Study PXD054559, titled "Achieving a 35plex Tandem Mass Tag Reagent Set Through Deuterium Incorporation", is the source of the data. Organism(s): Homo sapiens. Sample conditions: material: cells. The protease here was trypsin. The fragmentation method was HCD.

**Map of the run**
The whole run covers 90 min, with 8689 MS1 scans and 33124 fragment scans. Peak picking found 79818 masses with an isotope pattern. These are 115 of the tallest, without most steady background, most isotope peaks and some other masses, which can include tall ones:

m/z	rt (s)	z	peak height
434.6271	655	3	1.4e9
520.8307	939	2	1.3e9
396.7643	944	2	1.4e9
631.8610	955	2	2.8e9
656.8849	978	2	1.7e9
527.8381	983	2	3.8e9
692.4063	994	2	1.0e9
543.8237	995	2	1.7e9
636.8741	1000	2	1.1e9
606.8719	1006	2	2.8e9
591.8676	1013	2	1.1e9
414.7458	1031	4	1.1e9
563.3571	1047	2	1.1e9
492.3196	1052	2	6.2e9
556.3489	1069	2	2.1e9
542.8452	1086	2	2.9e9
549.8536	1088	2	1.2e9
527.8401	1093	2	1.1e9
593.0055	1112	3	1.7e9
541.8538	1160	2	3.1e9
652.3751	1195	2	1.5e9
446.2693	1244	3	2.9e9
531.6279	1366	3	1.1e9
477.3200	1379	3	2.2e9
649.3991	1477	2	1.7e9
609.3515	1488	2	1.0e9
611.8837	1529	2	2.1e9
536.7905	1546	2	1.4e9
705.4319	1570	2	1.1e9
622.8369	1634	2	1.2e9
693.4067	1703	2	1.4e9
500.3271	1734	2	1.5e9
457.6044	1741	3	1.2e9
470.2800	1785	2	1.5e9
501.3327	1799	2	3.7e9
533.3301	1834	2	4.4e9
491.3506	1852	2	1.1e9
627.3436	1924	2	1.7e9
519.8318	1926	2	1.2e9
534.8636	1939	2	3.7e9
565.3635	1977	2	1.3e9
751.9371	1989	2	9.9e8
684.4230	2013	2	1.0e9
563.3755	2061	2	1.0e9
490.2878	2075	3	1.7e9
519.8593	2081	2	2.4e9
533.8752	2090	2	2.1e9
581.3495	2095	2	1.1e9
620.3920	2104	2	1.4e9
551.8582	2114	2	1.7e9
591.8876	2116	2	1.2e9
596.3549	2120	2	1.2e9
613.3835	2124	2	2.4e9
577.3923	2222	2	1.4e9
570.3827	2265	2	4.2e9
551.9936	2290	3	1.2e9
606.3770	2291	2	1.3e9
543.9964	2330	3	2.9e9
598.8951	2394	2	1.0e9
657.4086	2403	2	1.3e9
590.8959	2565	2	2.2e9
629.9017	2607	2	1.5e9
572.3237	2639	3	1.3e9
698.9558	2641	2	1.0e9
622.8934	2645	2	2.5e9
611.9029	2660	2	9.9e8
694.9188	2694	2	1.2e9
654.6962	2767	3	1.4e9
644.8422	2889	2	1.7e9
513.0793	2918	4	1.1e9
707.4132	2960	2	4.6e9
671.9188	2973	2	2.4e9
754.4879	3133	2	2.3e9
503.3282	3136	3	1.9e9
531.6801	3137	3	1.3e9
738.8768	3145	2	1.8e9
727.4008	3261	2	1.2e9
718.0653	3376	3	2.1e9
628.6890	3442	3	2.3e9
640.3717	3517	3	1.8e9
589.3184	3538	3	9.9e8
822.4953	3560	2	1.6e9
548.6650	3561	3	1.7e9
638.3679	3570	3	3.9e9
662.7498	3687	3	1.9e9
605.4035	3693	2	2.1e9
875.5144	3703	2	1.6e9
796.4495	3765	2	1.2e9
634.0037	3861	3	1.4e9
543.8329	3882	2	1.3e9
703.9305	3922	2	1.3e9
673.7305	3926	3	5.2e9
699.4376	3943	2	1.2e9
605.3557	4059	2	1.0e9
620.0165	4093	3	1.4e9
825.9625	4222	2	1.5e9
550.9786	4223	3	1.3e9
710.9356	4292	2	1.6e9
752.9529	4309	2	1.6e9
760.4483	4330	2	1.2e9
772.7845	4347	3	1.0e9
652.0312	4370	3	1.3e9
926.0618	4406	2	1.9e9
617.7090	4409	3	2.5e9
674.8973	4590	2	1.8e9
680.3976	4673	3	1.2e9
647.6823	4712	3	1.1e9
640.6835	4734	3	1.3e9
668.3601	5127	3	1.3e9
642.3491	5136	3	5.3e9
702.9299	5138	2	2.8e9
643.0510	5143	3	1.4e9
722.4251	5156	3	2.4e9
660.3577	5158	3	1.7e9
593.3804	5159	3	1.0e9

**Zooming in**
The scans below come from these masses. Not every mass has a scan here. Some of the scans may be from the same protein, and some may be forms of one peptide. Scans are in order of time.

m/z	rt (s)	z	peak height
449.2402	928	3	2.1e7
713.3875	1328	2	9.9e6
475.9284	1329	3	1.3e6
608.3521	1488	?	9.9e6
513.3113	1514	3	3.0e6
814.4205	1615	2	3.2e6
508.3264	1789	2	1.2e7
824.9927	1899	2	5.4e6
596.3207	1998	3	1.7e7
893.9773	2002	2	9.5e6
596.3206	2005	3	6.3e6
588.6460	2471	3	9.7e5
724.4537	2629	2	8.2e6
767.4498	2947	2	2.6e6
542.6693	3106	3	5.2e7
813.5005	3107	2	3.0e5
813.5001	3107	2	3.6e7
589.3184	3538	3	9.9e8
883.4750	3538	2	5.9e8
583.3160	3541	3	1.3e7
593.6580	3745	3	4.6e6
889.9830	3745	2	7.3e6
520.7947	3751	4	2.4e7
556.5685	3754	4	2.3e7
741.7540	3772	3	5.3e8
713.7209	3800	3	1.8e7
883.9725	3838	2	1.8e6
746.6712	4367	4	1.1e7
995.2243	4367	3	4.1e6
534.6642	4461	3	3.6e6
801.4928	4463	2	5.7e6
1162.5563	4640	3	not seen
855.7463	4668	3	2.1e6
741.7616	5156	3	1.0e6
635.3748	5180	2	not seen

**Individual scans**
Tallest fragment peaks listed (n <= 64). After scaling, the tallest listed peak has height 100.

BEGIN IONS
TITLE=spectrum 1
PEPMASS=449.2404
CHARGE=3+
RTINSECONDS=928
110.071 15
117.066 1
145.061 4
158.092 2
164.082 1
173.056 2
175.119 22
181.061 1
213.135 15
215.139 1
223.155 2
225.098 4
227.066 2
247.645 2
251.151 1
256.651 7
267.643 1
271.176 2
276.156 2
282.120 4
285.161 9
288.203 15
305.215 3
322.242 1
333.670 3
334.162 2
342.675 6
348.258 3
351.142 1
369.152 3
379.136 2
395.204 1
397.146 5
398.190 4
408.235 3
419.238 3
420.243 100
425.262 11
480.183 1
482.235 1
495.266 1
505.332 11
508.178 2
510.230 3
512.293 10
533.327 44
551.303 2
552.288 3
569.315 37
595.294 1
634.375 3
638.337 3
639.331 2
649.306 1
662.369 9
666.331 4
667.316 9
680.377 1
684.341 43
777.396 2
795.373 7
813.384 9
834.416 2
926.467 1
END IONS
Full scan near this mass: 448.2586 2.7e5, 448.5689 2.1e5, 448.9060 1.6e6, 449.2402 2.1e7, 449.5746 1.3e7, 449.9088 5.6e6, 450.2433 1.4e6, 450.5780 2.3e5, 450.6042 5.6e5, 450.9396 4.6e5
Ion assignments:
y1 +R	175.119
y2 +I	288.203
y3 +H	425.262
y3++	213.135
y4 +S	512.293
y4++	256.651
y5 +G	569.315
y5++	285.161
y6 +N[Deamidated]	684.341
y6++	342.675
y7 +E	813.384
y8 +L	926.467
b1 +[TMTpro]-D	420.243
b2 +L	533.327
b3 +E	662.369
b4 +N[Deamidated]	777.396
b5 +G	834.416
y1-NH3	158.092
y2-NH3	271.176
y3-NH3	408.235
y4-NH3	495.266
y4-H2O++	247.645
y5-H2O	551.303
y5-NH3	552.288
y5-H2O++	276.156
y6-H2O	666.331
y6-NH3	667.316
y6-H2O++	333.670
y6-NH3++	334.162
y7-H2O	795.373
y7-H2O++	398.190
a2	505.332
a3	634.375
internal GS-CO	117.066
internal GS	145.061
internal N[Deamidated]G	173.056
internal HI-CO	223.155
internal SH	225.098
internal HI	251.151
internal GSH	282.120
internal GSHI	395.204
internal N[Deamidated]GSH	397.146
imm. H	110.071
whole tag	305.215
Peptide matches:
1) [TMTpro]-DLEN[Deamidated]GSHIR | 0.99

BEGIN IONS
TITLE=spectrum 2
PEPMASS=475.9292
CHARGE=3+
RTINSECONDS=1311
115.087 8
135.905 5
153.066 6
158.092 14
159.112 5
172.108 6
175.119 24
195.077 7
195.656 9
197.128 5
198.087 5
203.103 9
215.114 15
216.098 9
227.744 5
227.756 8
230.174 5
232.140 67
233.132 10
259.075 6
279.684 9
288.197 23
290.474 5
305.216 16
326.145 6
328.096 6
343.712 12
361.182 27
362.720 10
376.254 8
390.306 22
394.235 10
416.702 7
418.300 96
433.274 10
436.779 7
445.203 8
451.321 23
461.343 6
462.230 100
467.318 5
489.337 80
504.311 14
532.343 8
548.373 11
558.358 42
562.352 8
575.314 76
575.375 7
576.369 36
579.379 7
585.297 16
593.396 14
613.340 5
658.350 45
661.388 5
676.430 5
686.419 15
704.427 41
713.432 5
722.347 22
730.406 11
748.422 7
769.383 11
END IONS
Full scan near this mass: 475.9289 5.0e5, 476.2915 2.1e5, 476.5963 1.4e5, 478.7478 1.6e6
Ion assignments:
y1 +R	175.119
y2 +G	232.140
y3 +E	361.182
y4 +T	462.230
y5 +I	575.314
y6 +M[Oxidation]	722.347
b1 +[TMTpro]-I	418.300
b2 +A	489.337
b3 +S	576.369
b4 +Q	704.427
y1-NH3	158.092
y2-NH3	215.114
y4-NH3	445.203
y6-CH4SO	658.350
y7-H2O++	416.702
b3-H2O	558.358
b4-H2O	686.419
a1	390.306
a2	461.343
a3	548.373
a4	676.430
internal SQ-H2O	198.087
internal SQ	216.098
whole tag	305.216
Peptide matches:
1) [TMTpro]-IASQM[Oxidation]ITEGR | 0.99

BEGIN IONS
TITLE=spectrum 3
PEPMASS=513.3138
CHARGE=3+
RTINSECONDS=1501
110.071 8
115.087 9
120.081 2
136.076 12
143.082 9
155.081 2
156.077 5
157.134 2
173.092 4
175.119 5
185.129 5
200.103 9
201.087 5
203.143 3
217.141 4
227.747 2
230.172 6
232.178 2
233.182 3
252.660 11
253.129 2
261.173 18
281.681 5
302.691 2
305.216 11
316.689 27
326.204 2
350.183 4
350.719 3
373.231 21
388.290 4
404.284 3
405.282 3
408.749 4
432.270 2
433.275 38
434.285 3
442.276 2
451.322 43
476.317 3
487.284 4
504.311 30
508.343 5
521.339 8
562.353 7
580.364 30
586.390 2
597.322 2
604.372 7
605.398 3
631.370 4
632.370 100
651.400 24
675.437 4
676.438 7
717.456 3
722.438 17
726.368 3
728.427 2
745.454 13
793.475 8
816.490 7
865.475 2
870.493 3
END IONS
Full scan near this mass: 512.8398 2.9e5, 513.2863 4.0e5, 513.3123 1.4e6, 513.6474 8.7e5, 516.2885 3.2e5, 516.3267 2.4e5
Ion assignments:
y1 +K[TMTpro]	451.322
y2 +E	580.364
y3 +A	651.400
y3++	326.204
y4 +A	722.438
y5 +A	793.475
b1 +[TMTpro]-Q	433.275
b2 +A	504.311
b3 +Q	632.370
b4 +L	745.454
b5 +A	816.490
y2-H2O	562.353
y2-H2O++	281.681
b2-NH3	487.284
b4-NH3	728.427
a1	405.282
a2	476.317
a3	604.372
a4	717.456
internal AA-CO	115.087
internal AA	143.082
internal LA-CO	157.134
internal AE-CO	173.092
internal LA	185.129
internal AQ	200.103
internal AE	201.087
whole tag	305.216
Peptide matches:
1) [TMTpro]-QAQLAAAEK[TMTpro] | 0.99

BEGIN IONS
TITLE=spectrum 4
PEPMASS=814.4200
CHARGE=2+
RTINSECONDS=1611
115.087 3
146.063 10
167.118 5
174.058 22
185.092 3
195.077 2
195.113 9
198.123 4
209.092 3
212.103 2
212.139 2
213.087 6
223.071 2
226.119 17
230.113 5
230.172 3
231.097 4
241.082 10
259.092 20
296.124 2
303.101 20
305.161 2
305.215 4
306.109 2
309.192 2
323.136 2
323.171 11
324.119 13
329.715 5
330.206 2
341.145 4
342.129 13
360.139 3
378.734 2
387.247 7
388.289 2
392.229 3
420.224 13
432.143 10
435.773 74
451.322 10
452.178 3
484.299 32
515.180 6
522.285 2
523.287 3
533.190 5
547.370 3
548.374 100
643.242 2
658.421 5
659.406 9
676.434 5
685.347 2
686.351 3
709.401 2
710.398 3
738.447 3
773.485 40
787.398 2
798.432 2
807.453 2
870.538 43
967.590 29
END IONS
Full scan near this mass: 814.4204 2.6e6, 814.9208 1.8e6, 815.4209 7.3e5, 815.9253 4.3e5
Ion assignments:
y1 +K[TMTpro]	451.322
y2 +P	548.374
y3 +Q	676.434
y4 +P	773.485
y5 +P	870.538
y5++	435.773
y6 +P	967.590
y6++	484.299
b1 +[Acetyl]-M	174.058
b2 +E	303.101
b3 +E	432.143
b4 +T	533.190
y3-H2O	658.421
y3-NH3	659.406
b4-H2O	515.180
b5-H2O	643.242
a1	146.063
internal PP-CO	167.118
internal PP	195.113
internal QP-CO	198.123
internal TQ-H2O	212.103
internal ET-H2O	213.087
internal QP	226.119
internal TQ	230.113
internal ET	231.097
internal EE-H2O	241.082
internal EE	259.092
internal QPP	323.171
internal EET-H2O	342.129
internal EET	360.139
internal QPPP	420.224
whole tag	305.215
Peptide matches:
1) [Acetyl]-MEETQPPPQPK[TMTpro] | 0.99

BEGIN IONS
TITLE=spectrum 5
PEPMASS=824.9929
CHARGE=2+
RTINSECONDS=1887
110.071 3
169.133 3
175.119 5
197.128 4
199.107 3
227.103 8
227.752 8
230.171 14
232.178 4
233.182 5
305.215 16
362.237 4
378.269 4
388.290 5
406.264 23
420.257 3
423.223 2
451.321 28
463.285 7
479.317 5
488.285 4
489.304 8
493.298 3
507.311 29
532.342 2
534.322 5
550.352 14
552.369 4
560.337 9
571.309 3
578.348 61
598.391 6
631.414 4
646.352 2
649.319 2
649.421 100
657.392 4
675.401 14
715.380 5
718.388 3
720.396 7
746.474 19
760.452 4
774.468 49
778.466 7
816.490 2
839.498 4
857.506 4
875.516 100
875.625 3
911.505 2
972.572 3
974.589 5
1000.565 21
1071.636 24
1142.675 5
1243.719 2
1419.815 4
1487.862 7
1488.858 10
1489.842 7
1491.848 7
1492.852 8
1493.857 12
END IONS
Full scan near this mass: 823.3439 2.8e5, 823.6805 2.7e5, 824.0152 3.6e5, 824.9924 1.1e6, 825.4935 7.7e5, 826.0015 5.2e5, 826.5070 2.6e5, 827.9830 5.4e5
Ion assignments: -
Peptide matches: no reliable match

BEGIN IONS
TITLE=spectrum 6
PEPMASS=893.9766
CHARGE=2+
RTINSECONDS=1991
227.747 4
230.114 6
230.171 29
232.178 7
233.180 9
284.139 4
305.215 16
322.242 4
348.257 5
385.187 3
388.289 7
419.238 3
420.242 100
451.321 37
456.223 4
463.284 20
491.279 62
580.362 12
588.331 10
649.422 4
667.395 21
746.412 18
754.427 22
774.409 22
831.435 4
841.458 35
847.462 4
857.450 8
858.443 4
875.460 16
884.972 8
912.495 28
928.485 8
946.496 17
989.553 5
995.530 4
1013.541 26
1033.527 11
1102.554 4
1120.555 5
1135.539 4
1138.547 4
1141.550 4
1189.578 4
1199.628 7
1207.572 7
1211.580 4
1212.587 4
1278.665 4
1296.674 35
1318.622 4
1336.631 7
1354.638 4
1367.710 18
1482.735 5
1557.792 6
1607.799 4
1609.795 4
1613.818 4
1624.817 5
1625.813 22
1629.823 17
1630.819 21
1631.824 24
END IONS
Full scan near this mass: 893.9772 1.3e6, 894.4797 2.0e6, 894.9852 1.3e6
Ion assignments:
y1 +K[TMTpro]	451.321
y2 +E	580.362
y3 +S	667.395
y4 +S	754.427
y5 +S	841.458
y6 +A	912.495
y7 +T	1013.541
y8 +W	1199.628
y9 +P	1296.674
y10 +A	1367.710
b1 +[TMTpro]-D	420.242
b2 +A	491.279
b3 +P	588.331
b4 +W	774.409
b5 +T	875.460
b6 +A	946.496
b7 +S	1033.527
b8 +S	1120.555
b10 +SE	1336.631
y7-H2O	995.530
y9-H2O	1278.665
b5-H2O	857.450
b6-H2O	928.485
b8-H2O	1102.554
b9-H2O	1189.578
b10-H2O	1318.622
a2	463.284
a4	746.412
a5	847.462
precursor-H2O++	884.972
internal PW	284.139
internal PWT	385.187
internal APWT	456.223
whole tag	305.215
Peptide matches:
1) [TMTpro]-DAPWTASSSEK[TMTpro] | 0.99

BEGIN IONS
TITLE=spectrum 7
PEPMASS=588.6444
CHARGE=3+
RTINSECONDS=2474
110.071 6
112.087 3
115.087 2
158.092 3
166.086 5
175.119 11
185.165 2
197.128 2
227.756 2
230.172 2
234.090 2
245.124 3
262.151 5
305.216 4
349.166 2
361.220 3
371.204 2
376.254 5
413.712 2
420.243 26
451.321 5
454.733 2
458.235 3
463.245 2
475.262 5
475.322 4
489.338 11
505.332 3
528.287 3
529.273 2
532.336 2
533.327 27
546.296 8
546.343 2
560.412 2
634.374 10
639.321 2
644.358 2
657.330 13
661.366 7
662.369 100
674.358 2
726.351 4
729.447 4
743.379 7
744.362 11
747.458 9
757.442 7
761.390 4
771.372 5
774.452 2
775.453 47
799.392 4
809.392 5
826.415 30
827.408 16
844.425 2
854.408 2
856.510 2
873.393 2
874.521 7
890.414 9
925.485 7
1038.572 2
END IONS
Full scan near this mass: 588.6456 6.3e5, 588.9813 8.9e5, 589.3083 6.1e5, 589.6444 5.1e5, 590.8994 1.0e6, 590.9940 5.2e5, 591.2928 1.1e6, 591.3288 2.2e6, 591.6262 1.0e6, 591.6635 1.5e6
Ion assignments:
y1 +R	175.119
y2 +S	262.151
y3 +V	361.220
y4 +N	475.262
y5 +A	546.296
y6 +Q	674.358
y7 +S[Dehydrated]	743.379
y8 +M[Oxidation]	890.414
b1 +[TMTpro]-D	420.243
b2 +I	533.327
b3 +E	662.369
b4 +L	775.453
b5 +V	874.521
y1-NH3	158.092
y2-NH3	245.124
y4-NH3	458.235
y5-H2O	528.287
y5-NH3	529.273
y6-NH3	657.330
y7-NH3	726.351
y8-CH4SO	826.415
y8-NH3	873.393
y9-CH4SO	925.485
y10-CH4SO	1038.572
b3-H2O	644.358
b4-H2O	757.442
b5-H2O	856.510
a2	505.332
a3	634.374
a4	747.458
imm. R-NH3	112.087
whole tag	305.216
Peptide matches:
1) [TMTpro]-DIELVM[Oxidation]S[Dehydrated]QANVSR | 0.90

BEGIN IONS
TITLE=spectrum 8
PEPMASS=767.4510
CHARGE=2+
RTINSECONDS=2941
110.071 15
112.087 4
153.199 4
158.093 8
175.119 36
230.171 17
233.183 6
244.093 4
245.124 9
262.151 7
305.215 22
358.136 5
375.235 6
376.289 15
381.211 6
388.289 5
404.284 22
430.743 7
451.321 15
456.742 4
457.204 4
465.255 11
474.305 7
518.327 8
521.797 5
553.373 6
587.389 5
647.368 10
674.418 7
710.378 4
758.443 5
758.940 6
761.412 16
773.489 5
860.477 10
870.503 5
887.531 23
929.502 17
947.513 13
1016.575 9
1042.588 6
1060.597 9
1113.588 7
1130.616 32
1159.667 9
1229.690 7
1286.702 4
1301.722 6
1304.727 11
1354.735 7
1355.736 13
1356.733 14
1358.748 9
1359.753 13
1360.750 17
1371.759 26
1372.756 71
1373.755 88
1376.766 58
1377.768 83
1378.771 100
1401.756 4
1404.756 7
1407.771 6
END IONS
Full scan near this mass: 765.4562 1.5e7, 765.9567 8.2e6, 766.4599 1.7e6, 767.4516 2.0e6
Ion assignments:
y1 +R	175.119
y2 +S	262.151
y3 +I	375.235
y4 +V	474.305
y5 +L	587.389
y6 +S	674.418
y7 +V	773.489
y8 +N	887.531
y9 +E	1016.575
y10 +N	1130.616
b1 +[TMTpro]-V	404.284
b2 +N	518.327
b3 +E	647.368
b4 +N	761.412
b5 +V	860.477
b6 +S	947.513
b7 +L	1060.597
b8 +V	1159.667
y1-NH3	158.093
y2-NH3	245.124
y8-NH3	870.503
y10-NH3	1113.588
b6-H2O	929.502
b7-H2O	1042.588
a1	376.289
precursor-H2O++	758.443
precursor-NH3++	758.940
internal NEN	358.136
internal NENV	457.204
imm. R-NH3	112.087
whole tag	305.215
Peptide matches:
1) [TMTpro]-VNENVSLVISR | 0.99

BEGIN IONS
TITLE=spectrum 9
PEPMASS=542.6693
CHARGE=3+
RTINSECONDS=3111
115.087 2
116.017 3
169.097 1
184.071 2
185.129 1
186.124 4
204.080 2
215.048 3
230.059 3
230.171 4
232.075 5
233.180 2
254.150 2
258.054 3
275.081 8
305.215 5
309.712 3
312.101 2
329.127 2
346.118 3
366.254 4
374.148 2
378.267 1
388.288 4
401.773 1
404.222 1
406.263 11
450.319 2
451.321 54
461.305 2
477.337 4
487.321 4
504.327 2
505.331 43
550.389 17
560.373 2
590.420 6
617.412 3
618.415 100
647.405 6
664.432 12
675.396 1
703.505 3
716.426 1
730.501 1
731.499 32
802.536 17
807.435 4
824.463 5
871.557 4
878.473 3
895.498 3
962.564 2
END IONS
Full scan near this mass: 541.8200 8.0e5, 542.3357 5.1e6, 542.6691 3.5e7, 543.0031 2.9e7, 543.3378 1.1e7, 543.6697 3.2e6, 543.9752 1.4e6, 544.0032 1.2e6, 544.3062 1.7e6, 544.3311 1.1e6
Ion assignments:
y1 +K[TMTpro]	451.321
y2 +V	550.389
y3 +N	664.432
y4 +C[Carbamidomethyl]	824.463
y5 +A	895.498
b1 +[TMTpro]-T	406.263
b2 +V	505.331
b3 +L	618.415
b4 +I	731.499
b5 +A	802.536
b6 +C[Carbamidomethyl]	962.564
y3-NH3	647.405
y4-NH3	807.435
y4-NH3++	404.222
y5-NH3	878.473
b2-H2O	487.321
a1	378.267
a2	477.337
a3	590.420
a4	703.505
internal IA	185.129
internal AC[Carbamidomethyl]-CO	204.080
internal AC[Carbamidomethyl]	232.075
internal C[Carbamidomethyl]N	275.081
internal AC[Carbamidomethyl]N	346.118
internal C[Carbamidomethyl]NV	374.148
whole tag	305.215
Peptide matches:
1) [TMTpro]-TVLIAC[Carbamidomethyl]NVK[TMTpro] | 0.99

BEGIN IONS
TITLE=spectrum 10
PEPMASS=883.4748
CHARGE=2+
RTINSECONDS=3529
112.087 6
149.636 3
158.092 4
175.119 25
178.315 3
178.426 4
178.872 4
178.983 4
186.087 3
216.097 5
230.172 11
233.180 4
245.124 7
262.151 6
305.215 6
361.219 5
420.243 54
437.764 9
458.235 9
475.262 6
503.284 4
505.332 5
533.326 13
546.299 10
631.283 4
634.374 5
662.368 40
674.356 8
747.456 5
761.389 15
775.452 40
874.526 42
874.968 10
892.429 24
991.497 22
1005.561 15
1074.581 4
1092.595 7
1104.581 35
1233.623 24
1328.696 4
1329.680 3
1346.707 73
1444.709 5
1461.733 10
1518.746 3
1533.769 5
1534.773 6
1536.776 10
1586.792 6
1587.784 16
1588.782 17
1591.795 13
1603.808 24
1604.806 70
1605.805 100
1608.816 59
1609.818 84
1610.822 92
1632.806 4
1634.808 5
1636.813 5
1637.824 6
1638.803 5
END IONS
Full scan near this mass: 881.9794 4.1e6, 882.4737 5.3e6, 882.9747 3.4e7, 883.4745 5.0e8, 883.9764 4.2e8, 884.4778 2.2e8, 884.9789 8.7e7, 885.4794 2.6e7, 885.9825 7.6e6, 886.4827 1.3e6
Against scan 7, this peptide measures about 2.02 Da heavier. The peaks in common include that scan's b4, b5, y1, y2, y3, y4, y5 and y6. Moved by the same mass: that scan's y8 to 892.429.
Ion assignments:
y1 +R	175.119
y2 +S	262.151
y3 +V	361.219
y4 +N	475.262
y5 +A	546.299
y6 +Q	674.356
y7 +S	761.389
y8 +M	892.429
y9 +V	991.497
y10 +L	1104.581
y11 +E	1233.623
y12 +I	1346.707
b1 +[TMTpro]-D	420.243
b2 +I	533.326
b3 +E	662.368
b4 +L	775.452
b5 +V	874.526
b6 +M	1005.561
b7 +S	1092.595
y1-NH3	158.092
y2-NH3	245.124
y4-NH3	458.235
y12-H2O	1328.696
y12-NH3	1329.680
b7-H2O	1074.581
a2	505.332
a3	634.374
a4	747.456
precursor-NH3++	874.968
internal AN	186.087
internal SQ	216.097
imm. R-NH3	112.087
whole tag	305.215
Peptide matches:
1) [TMTpro]-DIELVMSQANVSR | 0.99

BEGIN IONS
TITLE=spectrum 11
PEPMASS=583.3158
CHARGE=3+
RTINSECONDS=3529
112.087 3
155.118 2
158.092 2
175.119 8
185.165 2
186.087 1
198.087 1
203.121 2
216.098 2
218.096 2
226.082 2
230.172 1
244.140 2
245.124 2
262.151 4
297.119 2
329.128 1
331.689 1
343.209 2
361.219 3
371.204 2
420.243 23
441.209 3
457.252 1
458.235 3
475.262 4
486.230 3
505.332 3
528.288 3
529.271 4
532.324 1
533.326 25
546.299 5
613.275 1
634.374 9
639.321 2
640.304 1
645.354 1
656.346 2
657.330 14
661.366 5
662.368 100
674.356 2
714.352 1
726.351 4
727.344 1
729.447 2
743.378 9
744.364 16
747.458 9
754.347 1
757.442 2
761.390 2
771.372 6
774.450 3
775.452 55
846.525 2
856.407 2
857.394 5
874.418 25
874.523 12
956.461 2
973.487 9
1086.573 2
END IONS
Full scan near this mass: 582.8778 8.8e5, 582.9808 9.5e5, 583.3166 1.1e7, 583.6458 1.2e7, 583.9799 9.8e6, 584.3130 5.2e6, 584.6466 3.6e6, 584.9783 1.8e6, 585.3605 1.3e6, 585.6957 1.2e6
Compared with scan 7, this peptide measures about 15.99 Da lighter. Shared peaks include that scan's b5, y1, y2, y3, y4, y5, y6 and y7. Moved by the same mass: scan 7's y8 to 874.418.
Ion assignments:
y1 +R	175.119
y2 +S	262.151
y3 +V	361.219
y4 +N	475.262
y5 +A	546.299
y6 +Q	674.356
y7 +S[Dehydrated]	743.378
y8 +M	874.418
y9 +V	973.487
y10 +L	1086.573
b1 +[TMTpro]-D	420.243
b2 +I	533.326
b3 +E	662.368
b4 +L	775.452
b5 +V	874.523
y1-NH3	158.092
y2-H2O	244.140
y2-NH3	245.124
y3-H2O	343.209
y4-H2O	457.252
y4-NH3	458.235
y5-H2O	528.288
y5-NH3	529.271
y6-H2O	656.346
y6-NH3	657.330
y7-NH3	726.351
y8-H2O	856.407
y8-NH3	857.394
y9-NH3	956.461
b4-H2O	757.442
a2	505.332
a3	634.374
a4	747.458
a5	846.525
internal AN	186.087
internal S[Dehydrated]Q	198.087
internal MS[Dehydrated]Q	329.128
imm. R-NH3	112.087
Peptide matches:
1) [TMTpro]-DIELVMS[Dehydrated]QANVSR | 0.90

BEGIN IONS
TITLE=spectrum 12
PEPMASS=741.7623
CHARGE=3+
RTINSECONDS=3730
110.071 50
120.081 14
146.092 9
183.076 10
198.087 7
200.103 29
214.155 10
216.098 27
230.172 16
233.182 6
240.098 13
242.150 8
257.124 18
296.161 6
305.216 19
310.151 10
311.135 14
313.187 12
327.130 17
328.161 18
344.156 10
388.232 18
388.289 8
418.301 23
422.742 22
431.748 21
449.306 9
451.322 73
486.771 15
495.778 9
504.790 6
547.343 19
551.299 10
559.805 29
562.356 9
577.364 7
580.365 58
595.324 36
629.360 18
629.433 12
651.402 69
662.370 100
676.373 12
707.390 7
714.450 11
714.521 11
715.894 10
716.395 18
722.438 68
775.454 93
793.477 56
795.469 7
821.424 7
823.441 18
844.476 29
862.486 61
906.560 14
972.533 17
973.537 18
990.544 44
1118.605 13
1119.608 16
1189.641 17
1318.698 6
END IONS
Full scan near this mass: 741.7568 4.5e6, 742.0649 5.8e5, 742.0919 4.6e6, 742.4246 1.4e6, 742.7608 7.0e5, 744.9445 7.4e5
Relative to scan 3, this peptide measures about 685.35 Da heavier. Shared peaks include scan 3's y1, y2, y3, y4 and y5. Moved by the same mass: that scan's b1 to 1118.605 (b7 here), b2 to 1189.641 (b8 here).
Ion assignments:
y1 +K[TMTpro]	451.322
y2 +E	580.365
y3 +A	651.402
y4 +A	722.438
y5 +A	793.477
y6 +L	906.560
b1 +[TMTpro]-I	418.301
b2 +E	547.343
b3 +D	662.370
b4 +L	775.454
b5 +S	862.486
b6 +Q	990.544
b7 +Q	1118.605
b8 +A	1189.641
y2-H2O	562.356
y11-NH3++	716.395
b5-H2O	844.476
b6-H2O	972.533
internal SQ-H2O	198.087
internal QA	200.103
internal QL-CO	214.155
internal SQ	216.098
internal QL	242.150
internal QQ	257.124
internal AQL	313.187
internal QQA	328.161
internal SQQ	344.156
whole tag	305.216
b6-H2O isotope	973.537
b7 isotope	1119.608
Peptide matches:
1) [TMTpro]-IEDLSQQAQLAAAEK[TMTpro] | 0.90

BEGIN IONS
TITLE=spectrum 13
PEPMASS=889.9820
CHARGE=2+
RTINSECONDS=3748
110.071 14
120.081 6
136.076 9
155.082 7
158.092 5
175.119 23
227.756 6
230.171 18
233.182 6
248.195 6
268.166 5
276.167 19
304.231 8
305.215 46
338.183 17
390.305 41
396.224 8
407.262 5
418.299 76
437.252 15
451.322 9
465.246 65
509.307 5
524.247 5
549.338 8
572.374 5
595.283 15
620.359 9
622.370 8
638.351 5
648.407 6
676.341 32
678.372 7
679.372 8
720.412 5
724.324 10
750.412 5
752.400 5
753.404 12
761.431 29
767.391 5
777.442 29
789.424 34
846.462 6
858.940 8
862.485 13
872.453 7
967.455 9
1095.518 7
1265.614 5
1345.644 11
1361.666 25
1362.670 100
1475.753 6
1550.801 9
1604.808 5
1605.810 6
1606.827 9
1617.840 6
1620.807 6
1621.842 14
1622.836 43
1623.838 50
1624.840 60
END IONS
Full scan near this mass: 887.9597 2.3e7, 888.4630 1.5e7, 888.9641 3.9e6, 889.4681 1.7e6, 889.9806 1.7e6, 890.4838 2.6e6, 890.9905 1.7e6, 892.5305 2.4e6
Ion assignments:
y1 +R	175.119
y2 +Y	338.183
y4 +GE	524.247
y5 +A	595.283
y6 +E	724.324
y12	1361.666
b1 +[TMTpro]-L	418.299
b3 +PG	572.374
y1-NH3	158.092
a1	390.305
internal PGI	268.166
internal PGIQ	396.224
internal PGIQL	509.307
internal PGIQLE	638.351
imm. Y	136.076
whole tag	305.215
Peptide matches:
1) [TMTpro]-LPGIQLEEAGEYR | 0.99

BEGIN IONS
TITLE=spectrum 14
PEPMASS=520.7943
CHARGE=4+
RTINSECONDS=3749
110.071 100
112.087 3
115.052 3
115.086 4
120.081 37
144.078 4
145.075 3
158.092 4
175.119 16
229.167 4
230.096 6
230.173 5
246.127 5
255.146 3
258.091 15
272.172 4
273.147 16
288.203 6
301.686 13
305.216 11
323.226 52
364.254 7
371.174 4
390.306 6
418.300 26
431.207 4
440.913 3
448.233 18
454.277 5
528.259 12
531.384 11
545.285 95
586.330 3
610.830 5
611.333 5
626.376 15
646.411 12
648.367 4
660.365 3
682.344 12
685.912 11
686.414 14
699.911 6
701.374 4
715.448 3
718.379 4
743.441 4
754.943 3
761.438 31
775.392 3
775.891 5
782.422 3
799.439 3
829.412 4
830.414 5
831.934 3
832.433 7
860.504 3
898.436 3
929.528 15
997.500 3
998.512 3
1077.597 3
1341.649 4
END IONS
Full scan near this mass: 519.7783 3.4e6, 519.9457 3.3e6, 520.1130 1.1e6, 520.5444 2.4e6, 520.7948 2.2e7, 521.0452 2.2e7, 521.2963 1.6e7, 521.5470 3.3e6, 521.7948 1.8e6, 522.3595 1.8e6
Ion assignments: -
Peptide matches: unassigned

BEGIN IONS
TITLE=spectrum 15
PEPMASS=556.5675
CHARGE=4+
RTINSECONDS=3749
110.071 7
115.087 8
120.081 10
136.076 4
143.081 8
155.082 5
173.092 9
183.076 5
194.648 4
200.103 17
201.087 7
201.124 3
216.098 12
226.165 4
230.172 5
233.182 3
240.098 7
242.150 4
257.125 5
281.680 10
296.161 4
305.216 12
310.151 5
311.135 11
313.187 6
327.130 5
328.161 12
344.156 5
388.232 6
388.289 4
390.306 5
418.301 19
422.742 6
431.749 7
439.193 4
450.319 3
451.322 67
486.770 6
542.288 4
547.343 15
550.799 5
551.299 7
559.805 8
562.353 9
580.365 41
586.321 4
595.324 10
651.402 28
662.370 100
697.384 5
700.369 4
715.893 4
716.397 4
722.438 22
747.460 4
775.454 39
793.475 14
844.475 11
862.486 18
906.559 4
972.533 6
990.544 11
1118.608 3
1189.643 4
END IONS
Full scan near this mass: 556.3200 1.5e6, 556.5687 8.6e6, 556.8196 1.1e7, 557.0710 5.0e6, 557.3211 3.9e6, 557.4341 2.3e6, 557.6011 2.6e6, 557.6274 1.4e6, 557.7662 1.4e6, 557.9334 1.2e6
Same neutral mass as scan 12, at another charge and at about the same time. Recurring here: that scan's b7, b8, y1, y2, y3, y4, y5 and y6.
Ion assignments:
y1 +K[TMTpro]	451.322
y1++	226.165
y2 +E	580.365
y3 +A	651.402
y4 +A	722.438
y5 +A	793.475
y6 +L	906.559
b1 +[TMTpro]-I	418.301
b2 +E	547.343
b3 +D	662.370
b4 +L	775.454
b5 +S	862.486
b6 +Q	990.544
b7 +Q	1118.608
b8 +A	1189.643
y2-H2O	562.353
y2-H2O++	281.680
y5-H2O++	388.232
y11-NH3++	716.397
b5-H2O	844.475
b6-H2O	972.533
a1	390.306
a4	747.460
internal AA-CO	115.087
internal AA	143.081
internal AE-CO	173.092
internal AE-H2O	183.076
internal QA	200.103
internal AE	201.087
internal LS	201.124
internal SQ	216.098
internal QL	242.150
internal QQ	257.125
internal AQL	313.187
internal QQA	328.161
internal SQQ	344.156
whole tag	305.216
Peptide matches:
1) [TMTpro]-IEDLSQQAQLAAAEK[TMTpro] | 0.99

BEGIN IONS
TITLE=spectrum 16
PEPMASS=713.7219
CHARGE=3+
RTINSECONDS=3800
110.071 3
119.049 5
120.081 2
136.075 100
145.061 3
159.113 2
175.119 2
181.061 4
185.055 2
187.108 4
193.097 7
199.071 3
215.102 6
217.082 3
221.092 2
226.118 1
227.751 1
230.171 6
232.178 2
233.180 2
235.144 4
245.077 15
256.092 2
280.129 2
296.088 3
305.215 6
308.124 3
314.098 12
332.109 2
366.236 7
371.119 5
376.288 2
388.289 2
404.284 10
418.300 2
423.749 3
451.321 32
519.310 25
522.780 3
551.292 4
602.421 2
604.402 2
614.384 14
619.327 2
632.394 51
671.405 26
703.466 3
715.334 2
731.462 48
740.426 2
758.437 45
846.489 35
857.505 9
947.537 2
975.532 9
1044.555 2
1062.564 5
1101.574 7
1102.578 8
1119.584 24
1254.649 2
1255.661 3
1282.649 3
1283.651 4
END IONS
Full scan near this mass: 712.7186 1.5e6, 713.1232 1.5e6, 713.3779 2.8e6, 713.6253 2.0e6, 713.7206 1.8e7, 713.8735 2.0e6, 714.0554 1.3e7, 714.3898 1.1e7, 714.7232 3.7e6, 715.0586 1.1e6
Ion assignments:
y1 +K[TMTpro]	451.321
y2 +Y	614.384
y3 +G	671.405
y4 +S	758.437
y5 +V	857.505
b1 +[TMTpro]-V	404.284
b2 +D	519.310
b3 +L	632.394
b4 +V	731.462
b5 +D	846.489
b6 +E	975.532
b7 +S	1062.564
b8 +G	1119.584
b9 +Y	1282.649
y4-H2O	740.426
b7-H2O	1044.555
b8-H2O	1101.574
a1	376.288
a3	604.402
a4	703.466
a6	947.537
a9	1254.649
internal SG	145.061
internal VS-CO	159.113
internal VS	187.108
internal GY-CO	193.097
internal ES-H2O	199.071
internal VD	215.102
internal ES	217.082
internal GY	221.092
internal DE	245.077
internal SGY	308.124
internal DES-H2O	314.098
internal DES	332.109
imm. Y	136.075
whole tag	305.215
b8-H2O isotope	1102.578
a9 isotope	1255.661
b9 isotope	1283.651
Peptide matches:
1) [TMTpro]-VDLVDESGYVSGYK[TMTpro] | 0.99

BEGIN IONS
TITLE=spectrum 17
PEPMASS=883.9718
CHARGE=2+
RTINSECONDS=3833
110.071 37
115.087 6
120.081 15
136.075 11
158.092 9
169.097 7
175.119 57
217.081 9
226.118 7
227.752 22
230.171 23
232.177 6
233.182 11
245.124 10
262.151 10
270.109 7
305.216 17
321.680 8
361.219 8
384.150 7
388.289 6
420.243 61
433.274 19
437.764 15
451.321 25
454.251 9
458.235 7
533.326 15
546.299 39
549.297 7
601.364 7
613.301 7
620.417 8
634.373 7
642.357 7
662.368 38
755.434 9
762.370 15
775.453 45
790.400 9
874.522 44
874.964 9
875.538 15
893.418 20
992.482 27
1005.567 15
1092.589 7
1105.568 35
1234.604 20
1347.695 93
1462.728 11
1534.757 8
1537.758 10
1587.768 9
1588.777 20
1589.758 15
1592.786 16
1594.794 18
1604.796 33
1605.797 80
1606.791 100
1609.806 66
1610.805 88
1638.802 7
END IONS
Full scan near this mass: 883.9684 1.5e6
Compared with scan 10, this peptide measures about 0.99 Da heavier. Recurring here: that scan's b4, b5, b6, b7, y1, y2, y3 and y5. Moved by the same mass: that scan's y7 to 762.370, y8 to 893.418, y9 to 992.482, y10 to 1105.568, y11 to 1234.604.
Ion assignments:
y1 +R	175.119
y2 +S	262.151
y3 +V	361.219
y5 +AN	546.299
y7 +SQ[Deamidated]	762.370
y8 +M	893.418
y9 +V	992.482
y10 +L	1105.568
y11 +E	1234.604
y12 +I	1347.695
b1 +[TMTpro]-D	420.243
b2 +I	533.326
b3 +E	662.368
b4 +L	775.453
b5 +V	874.522
b6 +M	1005.567
b7 +S	1092.589
y1-NH3	158.092
y2-NH3	245.124
y4-NH3	458.235
a3	634.373
precursor-H2O++	874.964
internal SQ[Deamidated]	217.081
whole tag	305.216
Peptide matches:
1) [TMTpro]-DIELVMSQ[Deamidated]ANVSR | 0.98

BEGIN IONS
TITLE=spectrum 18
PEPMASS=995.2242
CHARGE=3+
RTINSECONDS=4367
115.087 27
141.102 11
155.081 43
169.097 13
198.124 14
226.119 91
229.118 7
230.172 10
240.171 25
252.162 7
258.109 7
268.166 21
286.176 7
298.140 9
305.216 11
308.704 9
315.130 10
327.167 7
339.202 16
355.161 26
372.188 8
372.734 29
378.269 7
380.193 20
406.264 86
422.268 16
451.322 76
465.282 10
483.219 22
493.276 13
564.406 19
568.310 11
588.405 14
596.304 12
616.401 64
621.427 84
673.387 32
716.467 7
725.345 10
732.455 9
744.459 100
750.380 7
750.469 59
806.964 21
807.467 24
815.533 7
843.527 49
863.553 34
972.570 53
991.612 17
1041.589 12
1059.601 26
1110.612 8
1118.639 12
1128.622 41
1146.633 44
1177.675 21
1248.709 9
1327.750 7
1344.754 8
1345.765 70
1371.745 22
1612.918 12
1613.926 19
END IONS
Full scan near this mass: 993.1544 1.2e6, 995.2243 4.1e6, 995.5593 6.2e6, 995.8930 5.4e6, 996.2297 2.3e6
Ion assignments:
y1 +K[TMTpro]	451.322
y2 +L	564.406
y3 +G	621.427
y4 +E	750.469
y5 +L	863.553
y6 +Q	991.612
y8 +GE	1177.675
y9 +A	1248.709
y10 +P	1345.765
y10++	673.387
y13 +PGL	1612.918
y13++	806.964
b1 +[TMTpro]-T	406.264
b3 +PI	616.401
b4 +Q	744.459
b5 +V	843.527
b6 +E	972.570
b7 +S	1059.601
b8 +S	1146.633
b10 +PQ	1371.745
y4-H2O	732.455
y10-H2O	1327.750
b7-H2O	1041.589
b8-H2O	1128.622
a1	378.269
a3	588.405
a4	716.467
a5	815.533
a8	1118.639
internal PA-CO	141.102
internal PG	155.081
internal PA	169.097
internal PQ-CO	198.124
internal PQ	226.119
internal VE	229.118
internal EQ	258.109
internal PGL	268.166
internal GEQ	315.130
internal PIQ	339.202
internal PAGE	355.161
internal PQPG	380.193
internal PAGEQ	483.219
internal PQPGL	493.276
internal PAGEQL	596.304
whole tag	305.216
y13++ isotope	807.467
y13 isotope	1613.926
Peptide matches:
1) [TMTpro]-TPIQVESSPQPGLPAGEQLEGLK[TMTpro] | 0.99

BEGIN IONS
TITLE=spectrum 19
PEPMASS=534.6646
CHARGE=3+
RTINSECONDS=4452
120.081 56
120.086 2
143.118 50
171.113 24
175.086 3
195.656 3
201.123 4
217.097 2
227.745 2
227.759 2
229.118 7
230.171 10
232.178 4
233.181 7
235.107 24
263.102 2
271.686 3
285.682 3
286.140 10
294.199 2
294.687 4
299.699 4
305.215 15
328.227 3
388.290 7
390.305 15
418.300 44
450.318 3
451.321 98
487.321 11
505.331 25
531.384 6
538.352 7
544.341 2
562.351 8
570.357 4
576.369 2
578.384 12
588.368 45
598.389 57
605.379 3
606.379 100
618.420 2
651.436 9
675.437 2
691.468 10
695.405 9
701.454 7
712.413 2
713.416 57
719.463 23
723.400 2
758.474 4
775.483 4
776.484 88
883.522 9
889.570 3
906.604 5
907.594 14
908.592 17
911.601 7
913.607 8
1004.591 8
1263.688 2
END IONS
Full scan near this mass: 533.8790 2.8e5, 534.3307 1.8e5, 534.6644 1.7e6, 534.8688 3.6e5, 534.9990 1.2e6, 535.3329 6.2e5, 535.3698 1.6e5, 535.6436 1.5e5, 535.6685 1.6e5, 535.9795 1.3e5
Ion assignments:
y1 +K[TMTpro]	451.321
y2 +F	598.389
y2++	299.699
y3 +D	713.416
y5 +GI	883.522
b1 +[TMTpro]-I	418.300
b2 +S	505.331
b3 +T	606.379
b4 +I	719.463
b5 +G	776.484
b6 +I	889.570
b7 +D	1004.591
y3-H2O	695.405
b2-H2O	487.321
b3-H2O	588.368
b4-H2O	701.454
b5-H2O	758.474
a1	390.305
a3	578.384
a4	691.468
internal IG-CO	143.118
internal IG	171.113
internal ID-CO	201.123
internal ID	229.118
internal DF-CO	235.107
internal DF	263.102
internal GID	286.140
imm. F	120.081
whole tag	305.215
Peptide matches:
1) [TMTpro]-ISTIGIDFK[TMTpro] | 0.99

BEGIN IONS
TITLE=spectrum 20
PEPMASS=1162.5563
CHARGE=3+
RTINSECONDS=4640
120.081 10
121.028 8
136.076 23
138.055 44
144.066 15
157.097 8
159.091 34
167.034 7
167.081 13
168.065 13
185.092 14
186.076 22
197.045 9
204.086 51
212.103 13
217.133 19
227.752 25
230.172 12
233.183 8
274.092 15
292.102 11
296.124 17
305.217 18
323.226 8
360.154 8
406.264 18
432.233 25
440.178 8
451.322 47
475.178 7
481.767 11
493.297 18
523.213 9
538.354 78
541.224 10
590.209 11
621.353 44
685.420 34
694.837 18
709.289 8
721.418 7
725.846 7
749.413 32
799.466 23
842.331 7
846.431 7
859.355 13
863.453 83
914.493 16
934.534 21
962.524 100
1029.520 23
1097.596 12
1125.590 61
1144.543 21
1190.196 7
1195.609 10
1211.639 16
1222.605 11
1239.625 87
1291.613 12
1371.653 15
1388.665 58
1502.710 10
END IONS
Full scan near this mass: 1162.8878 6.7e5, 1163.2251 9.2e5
Ion assignments:
y1 +K[TMTpro]	451.322
y2 +S	538.354
y3 +F	685.420
y4 +N	799.466
y5 +D	914.493
y6 +D	1029.520
y7 +D	1144.543
y8 +F	1291.613
y9 +P	1388.665
y9++	694.837
y10 +N	1502.710
b1 +[TMTpro]-T	406.264
b2 +S	493.297
b3 +Q	621.353
b4 +Q	749.413
b5 +N	863.453
b6 +V	962.524
b7 +Y	1125.590
b8 +N	1239.625
y9-NH3	1371.653
b5-NH3	846.431
b8-NH3	1222.605
a4	721.418
a6	934.534
a7	1097.596
a8	1211.639
internal PS-CO	157.097
internal PS-H2O	167.081
internal PS	185.092
internal NP	212.103
internal PFD	360.154
internal PFDDD	590.209
imm. F	120.081
imm. Y	136.076
imm. W	159.091
whole tag	305.217
Peptide matches:
1) [TMTpro]-TSQQNVYNPSEGSTWNPFDDDNFSK[TMTpro] | 0.99

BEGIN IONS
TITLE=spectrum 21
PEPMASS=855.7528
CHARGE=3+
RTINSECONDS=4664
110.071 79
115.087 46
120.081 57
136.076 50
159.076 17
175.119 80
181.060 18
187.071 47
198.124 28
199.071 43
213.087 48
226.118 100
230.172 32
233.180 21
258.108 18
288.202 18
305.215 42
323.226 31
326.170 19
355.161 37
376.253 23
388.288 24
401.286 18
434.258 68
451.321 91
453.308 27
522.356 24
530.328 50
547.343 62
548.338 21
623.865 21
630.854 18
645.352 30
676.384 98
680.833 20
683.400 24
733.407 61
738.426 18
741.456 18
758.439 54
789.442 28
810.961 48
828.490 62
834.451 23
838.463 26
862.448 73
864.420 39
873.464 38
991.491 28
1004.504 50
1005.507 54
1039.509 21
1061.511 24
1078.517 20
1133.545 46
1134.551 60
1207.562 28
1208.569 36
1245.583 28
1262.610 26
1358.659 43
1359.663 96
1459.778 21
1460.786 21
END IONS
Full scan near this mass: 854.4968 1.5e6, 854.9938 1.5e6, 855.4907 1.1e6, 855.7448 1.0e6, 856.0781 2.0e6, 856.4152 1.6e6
Ion assignments:
y1 +R	175.119
y2 +L	288.202
y3 +I	401.286
y4 +E	530.328
y5 +D	645.352
y6 +I	758.439
y7 +D	873.464
y8 +M	1004.504
y9 +E	1133.545
y11 +PQ	1358.659
b1 +[TMTpro]-E	434.258
b2 +L	547.343
b3 +E	676.384
b4 +G	733.407
b5 +E	862.448
b6 +E	991.491
b7 +S	1078.517
b8 +E	1207.562
a5	834.451
internal EPQ	355.161
whole tag	305.215
y8 isotope	1005.507
y9 isotope	1134.551
b8 isotope	1208.569
Peptide matches:
1) [TMTpro]-ELEGEESEPQEMDIDEILR | 0.90

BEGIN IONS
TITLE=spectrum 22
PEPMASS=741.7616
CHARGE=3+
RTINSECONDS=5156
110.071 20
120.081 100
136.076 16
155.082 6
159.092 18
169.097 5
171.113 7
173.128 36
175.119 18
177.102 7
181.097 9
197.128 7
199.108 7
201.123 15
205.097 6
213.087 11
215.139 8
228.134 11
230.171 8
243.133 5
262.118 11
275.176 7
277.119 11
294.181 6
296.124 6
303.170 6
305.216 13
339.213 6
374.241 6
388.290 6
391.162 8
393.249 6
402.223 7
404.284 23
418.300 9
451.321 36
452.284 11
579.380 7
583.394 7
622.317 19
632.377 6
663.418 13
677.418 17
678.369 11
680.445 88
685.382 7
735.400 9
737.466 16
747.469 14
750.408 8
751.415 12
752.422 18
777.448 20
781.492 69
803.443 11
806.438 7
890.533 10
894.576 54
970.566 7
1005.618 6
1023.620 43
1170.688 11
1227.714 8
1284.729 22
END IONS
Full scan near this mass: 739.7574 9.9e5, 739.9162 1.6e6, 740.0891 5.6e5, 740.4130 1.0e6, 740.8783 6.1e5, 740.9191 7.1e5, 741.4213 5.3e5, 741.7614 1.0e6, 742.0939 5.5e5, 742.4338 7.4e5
Ion assignments:
y1 +K[TMTpro]	451.321
y2 +Q	579.380
y4 +PA	747.469
y4++	374.241
b1 +[TMTpro]-F	452.284
b4 +PEV	777.448
b5 +I	890.533
imm. F	120.081
whole tag	305.216
Peptide matches:
1) [TMTpro]-FPEVIINFPDPAQK[TMTpro] | 0.85

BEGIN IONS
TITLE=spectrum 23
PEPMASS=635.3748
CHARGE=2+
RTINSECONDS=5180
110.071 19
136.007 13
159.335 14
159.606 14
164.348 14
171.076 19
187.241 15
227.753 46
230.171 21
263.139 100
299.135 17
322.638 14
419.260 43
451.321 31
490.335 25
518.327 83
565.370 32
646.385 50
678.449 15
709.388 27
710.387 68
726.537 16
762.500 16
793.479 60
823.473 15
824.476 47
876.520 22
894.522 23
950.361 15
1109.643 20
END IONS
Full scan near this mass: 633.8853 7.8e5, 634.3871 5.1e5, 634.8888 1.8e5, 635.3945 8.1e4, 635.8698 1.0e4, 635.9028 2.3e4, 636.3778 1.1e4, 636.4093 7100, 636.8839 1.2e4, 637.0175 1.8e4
Ion assignments:
y2 +PF	263.139
b2 +[TMTpro]-LF	565.370
b3 +L	678.449
b4 +D	793.479
b5 +T	894.522
b5-H2O	876.520
Peptide matches:
1) [TMTpro]-LFLDTLPF | 0.75

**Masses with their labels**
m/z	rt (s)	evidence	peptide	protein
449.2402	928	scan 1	[TMTpro]-DLEN[Deamidated]GSHIR	MCM3
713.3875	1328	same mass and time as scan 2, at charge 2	[TMTpro]-IASQM[Oxidation]ITEGR	COPS4
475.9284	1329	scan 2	[TMTpro]-IASQM[Oxidation]ITEGR	COPS4
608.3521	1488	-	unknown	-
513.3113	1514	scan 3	[TMTpro]-QAQLAAAEK[TMTpro]	NACA (or a close relative)
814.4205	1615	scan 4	[Acetyl]-MEETQPPPQPK[TMTpro]	HOOK1
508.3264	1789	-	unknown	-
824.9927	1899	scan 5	unknown	-
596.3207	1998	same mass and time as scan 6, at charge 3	[TMTpro]-DAPWTASSSEK[TMTpro]	HDLBP
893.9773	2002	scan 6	[TMTpro]-DAPWTASSSEK[TMTpro]	HDLBP
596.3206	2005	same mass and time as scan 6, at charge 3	[TMTpro]-DAPWTASSSEK[TMTpro]	HDLBP
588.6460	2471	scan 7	[TMTpro]-DIELVM[Oxidation]S[Dehydrated]QANVSR	NACA
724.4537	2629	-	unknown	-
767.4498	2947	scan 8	[TMTpro]-VNENVSLVISR	COPS4
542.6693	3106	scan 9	[TMTpro]-TVLIAC[Carbamidomethyl]NVK[TMTpro]	MCM3
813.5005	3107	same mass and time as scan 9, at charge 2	[TMTpro]-TVLIAC[Carbamidomethyl]NVK[TMTpro]	MCM3
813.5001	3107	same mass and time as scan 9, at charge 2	[TMTpro]-TVLIAC[Carbamidomethyl]NVK[TMTpro]	MCM3
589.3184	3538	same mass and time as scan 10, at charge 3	[TMTpro]-DIELVMSQANVSR	NACA
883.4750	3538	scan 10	[TMTpro]-DIELVMSQANVSR	NACA
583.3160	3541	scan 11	[TMTpro]-DIELVMS[Dehydrated]QANVSR	NACA
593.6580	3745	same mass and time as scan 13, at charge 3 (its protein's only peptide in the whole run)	[TMTpro]-LPGIQLEEAGEYR	NCR3LG1 (rests on one peptide)
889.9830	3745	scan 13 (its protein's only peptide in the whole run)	[TMTpro]-LPGIQLEEAGEYR	NCR3LG1 (rests on one peptide)
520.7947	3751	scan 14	unknown	-
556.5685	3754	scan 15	[TMTpro]-IEDLSQQAQLAAAEK[TMTpro]	NACA
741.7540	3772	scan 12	[TMTpro]-IEDLSQQAQLAAAEK[TMTpro]	NACA
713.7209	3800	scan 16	[TMTpro]-VDLVDESGYVSGYK[TMTpro]	TPPP
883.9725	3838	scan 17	[TMTpro]-DIELVMSQ[Deamidated]ANVSR	NACA
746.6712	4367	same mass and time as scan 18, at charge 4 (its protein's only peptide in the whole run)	[TMTpro]-TPIQVESSPQPGLPAGEQLEGLK[TMTpro]	CDCA3 (rests on one peptide)
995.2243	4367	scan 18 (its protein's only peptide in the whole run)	[TMTpro]-TPIQVESSPQPGLPAGEQLEGLK[TMTpro]	CDCA3 (rests on one peptide)
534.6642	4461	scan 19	[TMTpro]-ISTIGIDFK[TMTpro]	RAB8A (or a close relative)
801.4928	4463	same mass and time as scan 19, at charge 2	[TMTpro]-ISTIGIDFK[TMTpro]	RAB8A (or a close relative)
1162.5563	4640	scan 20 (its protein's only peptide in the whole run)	[TMTpro]-TSQQNVYNPSEGSTWNPFDDDNFSK[TMTpro]	AAK1 (rests on one peptide)
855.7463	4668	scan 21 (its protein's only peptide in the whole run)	[TMTpro]-ELEGEESEPQEMDIDEILR	CHD2 (rests on one peptide)
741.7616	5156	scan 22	[TMTpro]-FPEVIINFPDPAQK[TMTpro]	HDLBP
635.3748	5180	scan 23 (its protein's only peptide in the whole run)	[TMTpro]-LFLDTLPF (uncertain)	NR4A2 (or a close relative), if the peptide is right (rests on one peptide)

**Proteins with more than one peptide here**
- Scans 1 and 9: 2 peptides of DNA replication licensing factor MCM3 (MCM3, P25205). These scans cover residues 258-266 and 328-336 of its 808 residues.
- Scans 2 and 8: 2 peptides of COP9 signalosome complex subunit 4 (COPS4, Q9BT78). These scans cover residues 53-63 and 338-347 of its 406 residues.
- Scans 3, 7, 10, 11, 12, 15 and 17: 3 peptides of Nascent polypeptide-associated complex subunit alpha (NACA, Q13765). These scans cover residues 128-142 and 180-192 of its 215 residues. 1 of the peptides could also come from a close relative.
- Scans 6 and 22: 2 peptides of Vigilin (HDLBP, Q00341). These scans cover residues 537-550 and 1230-1240 of its 1268 residues.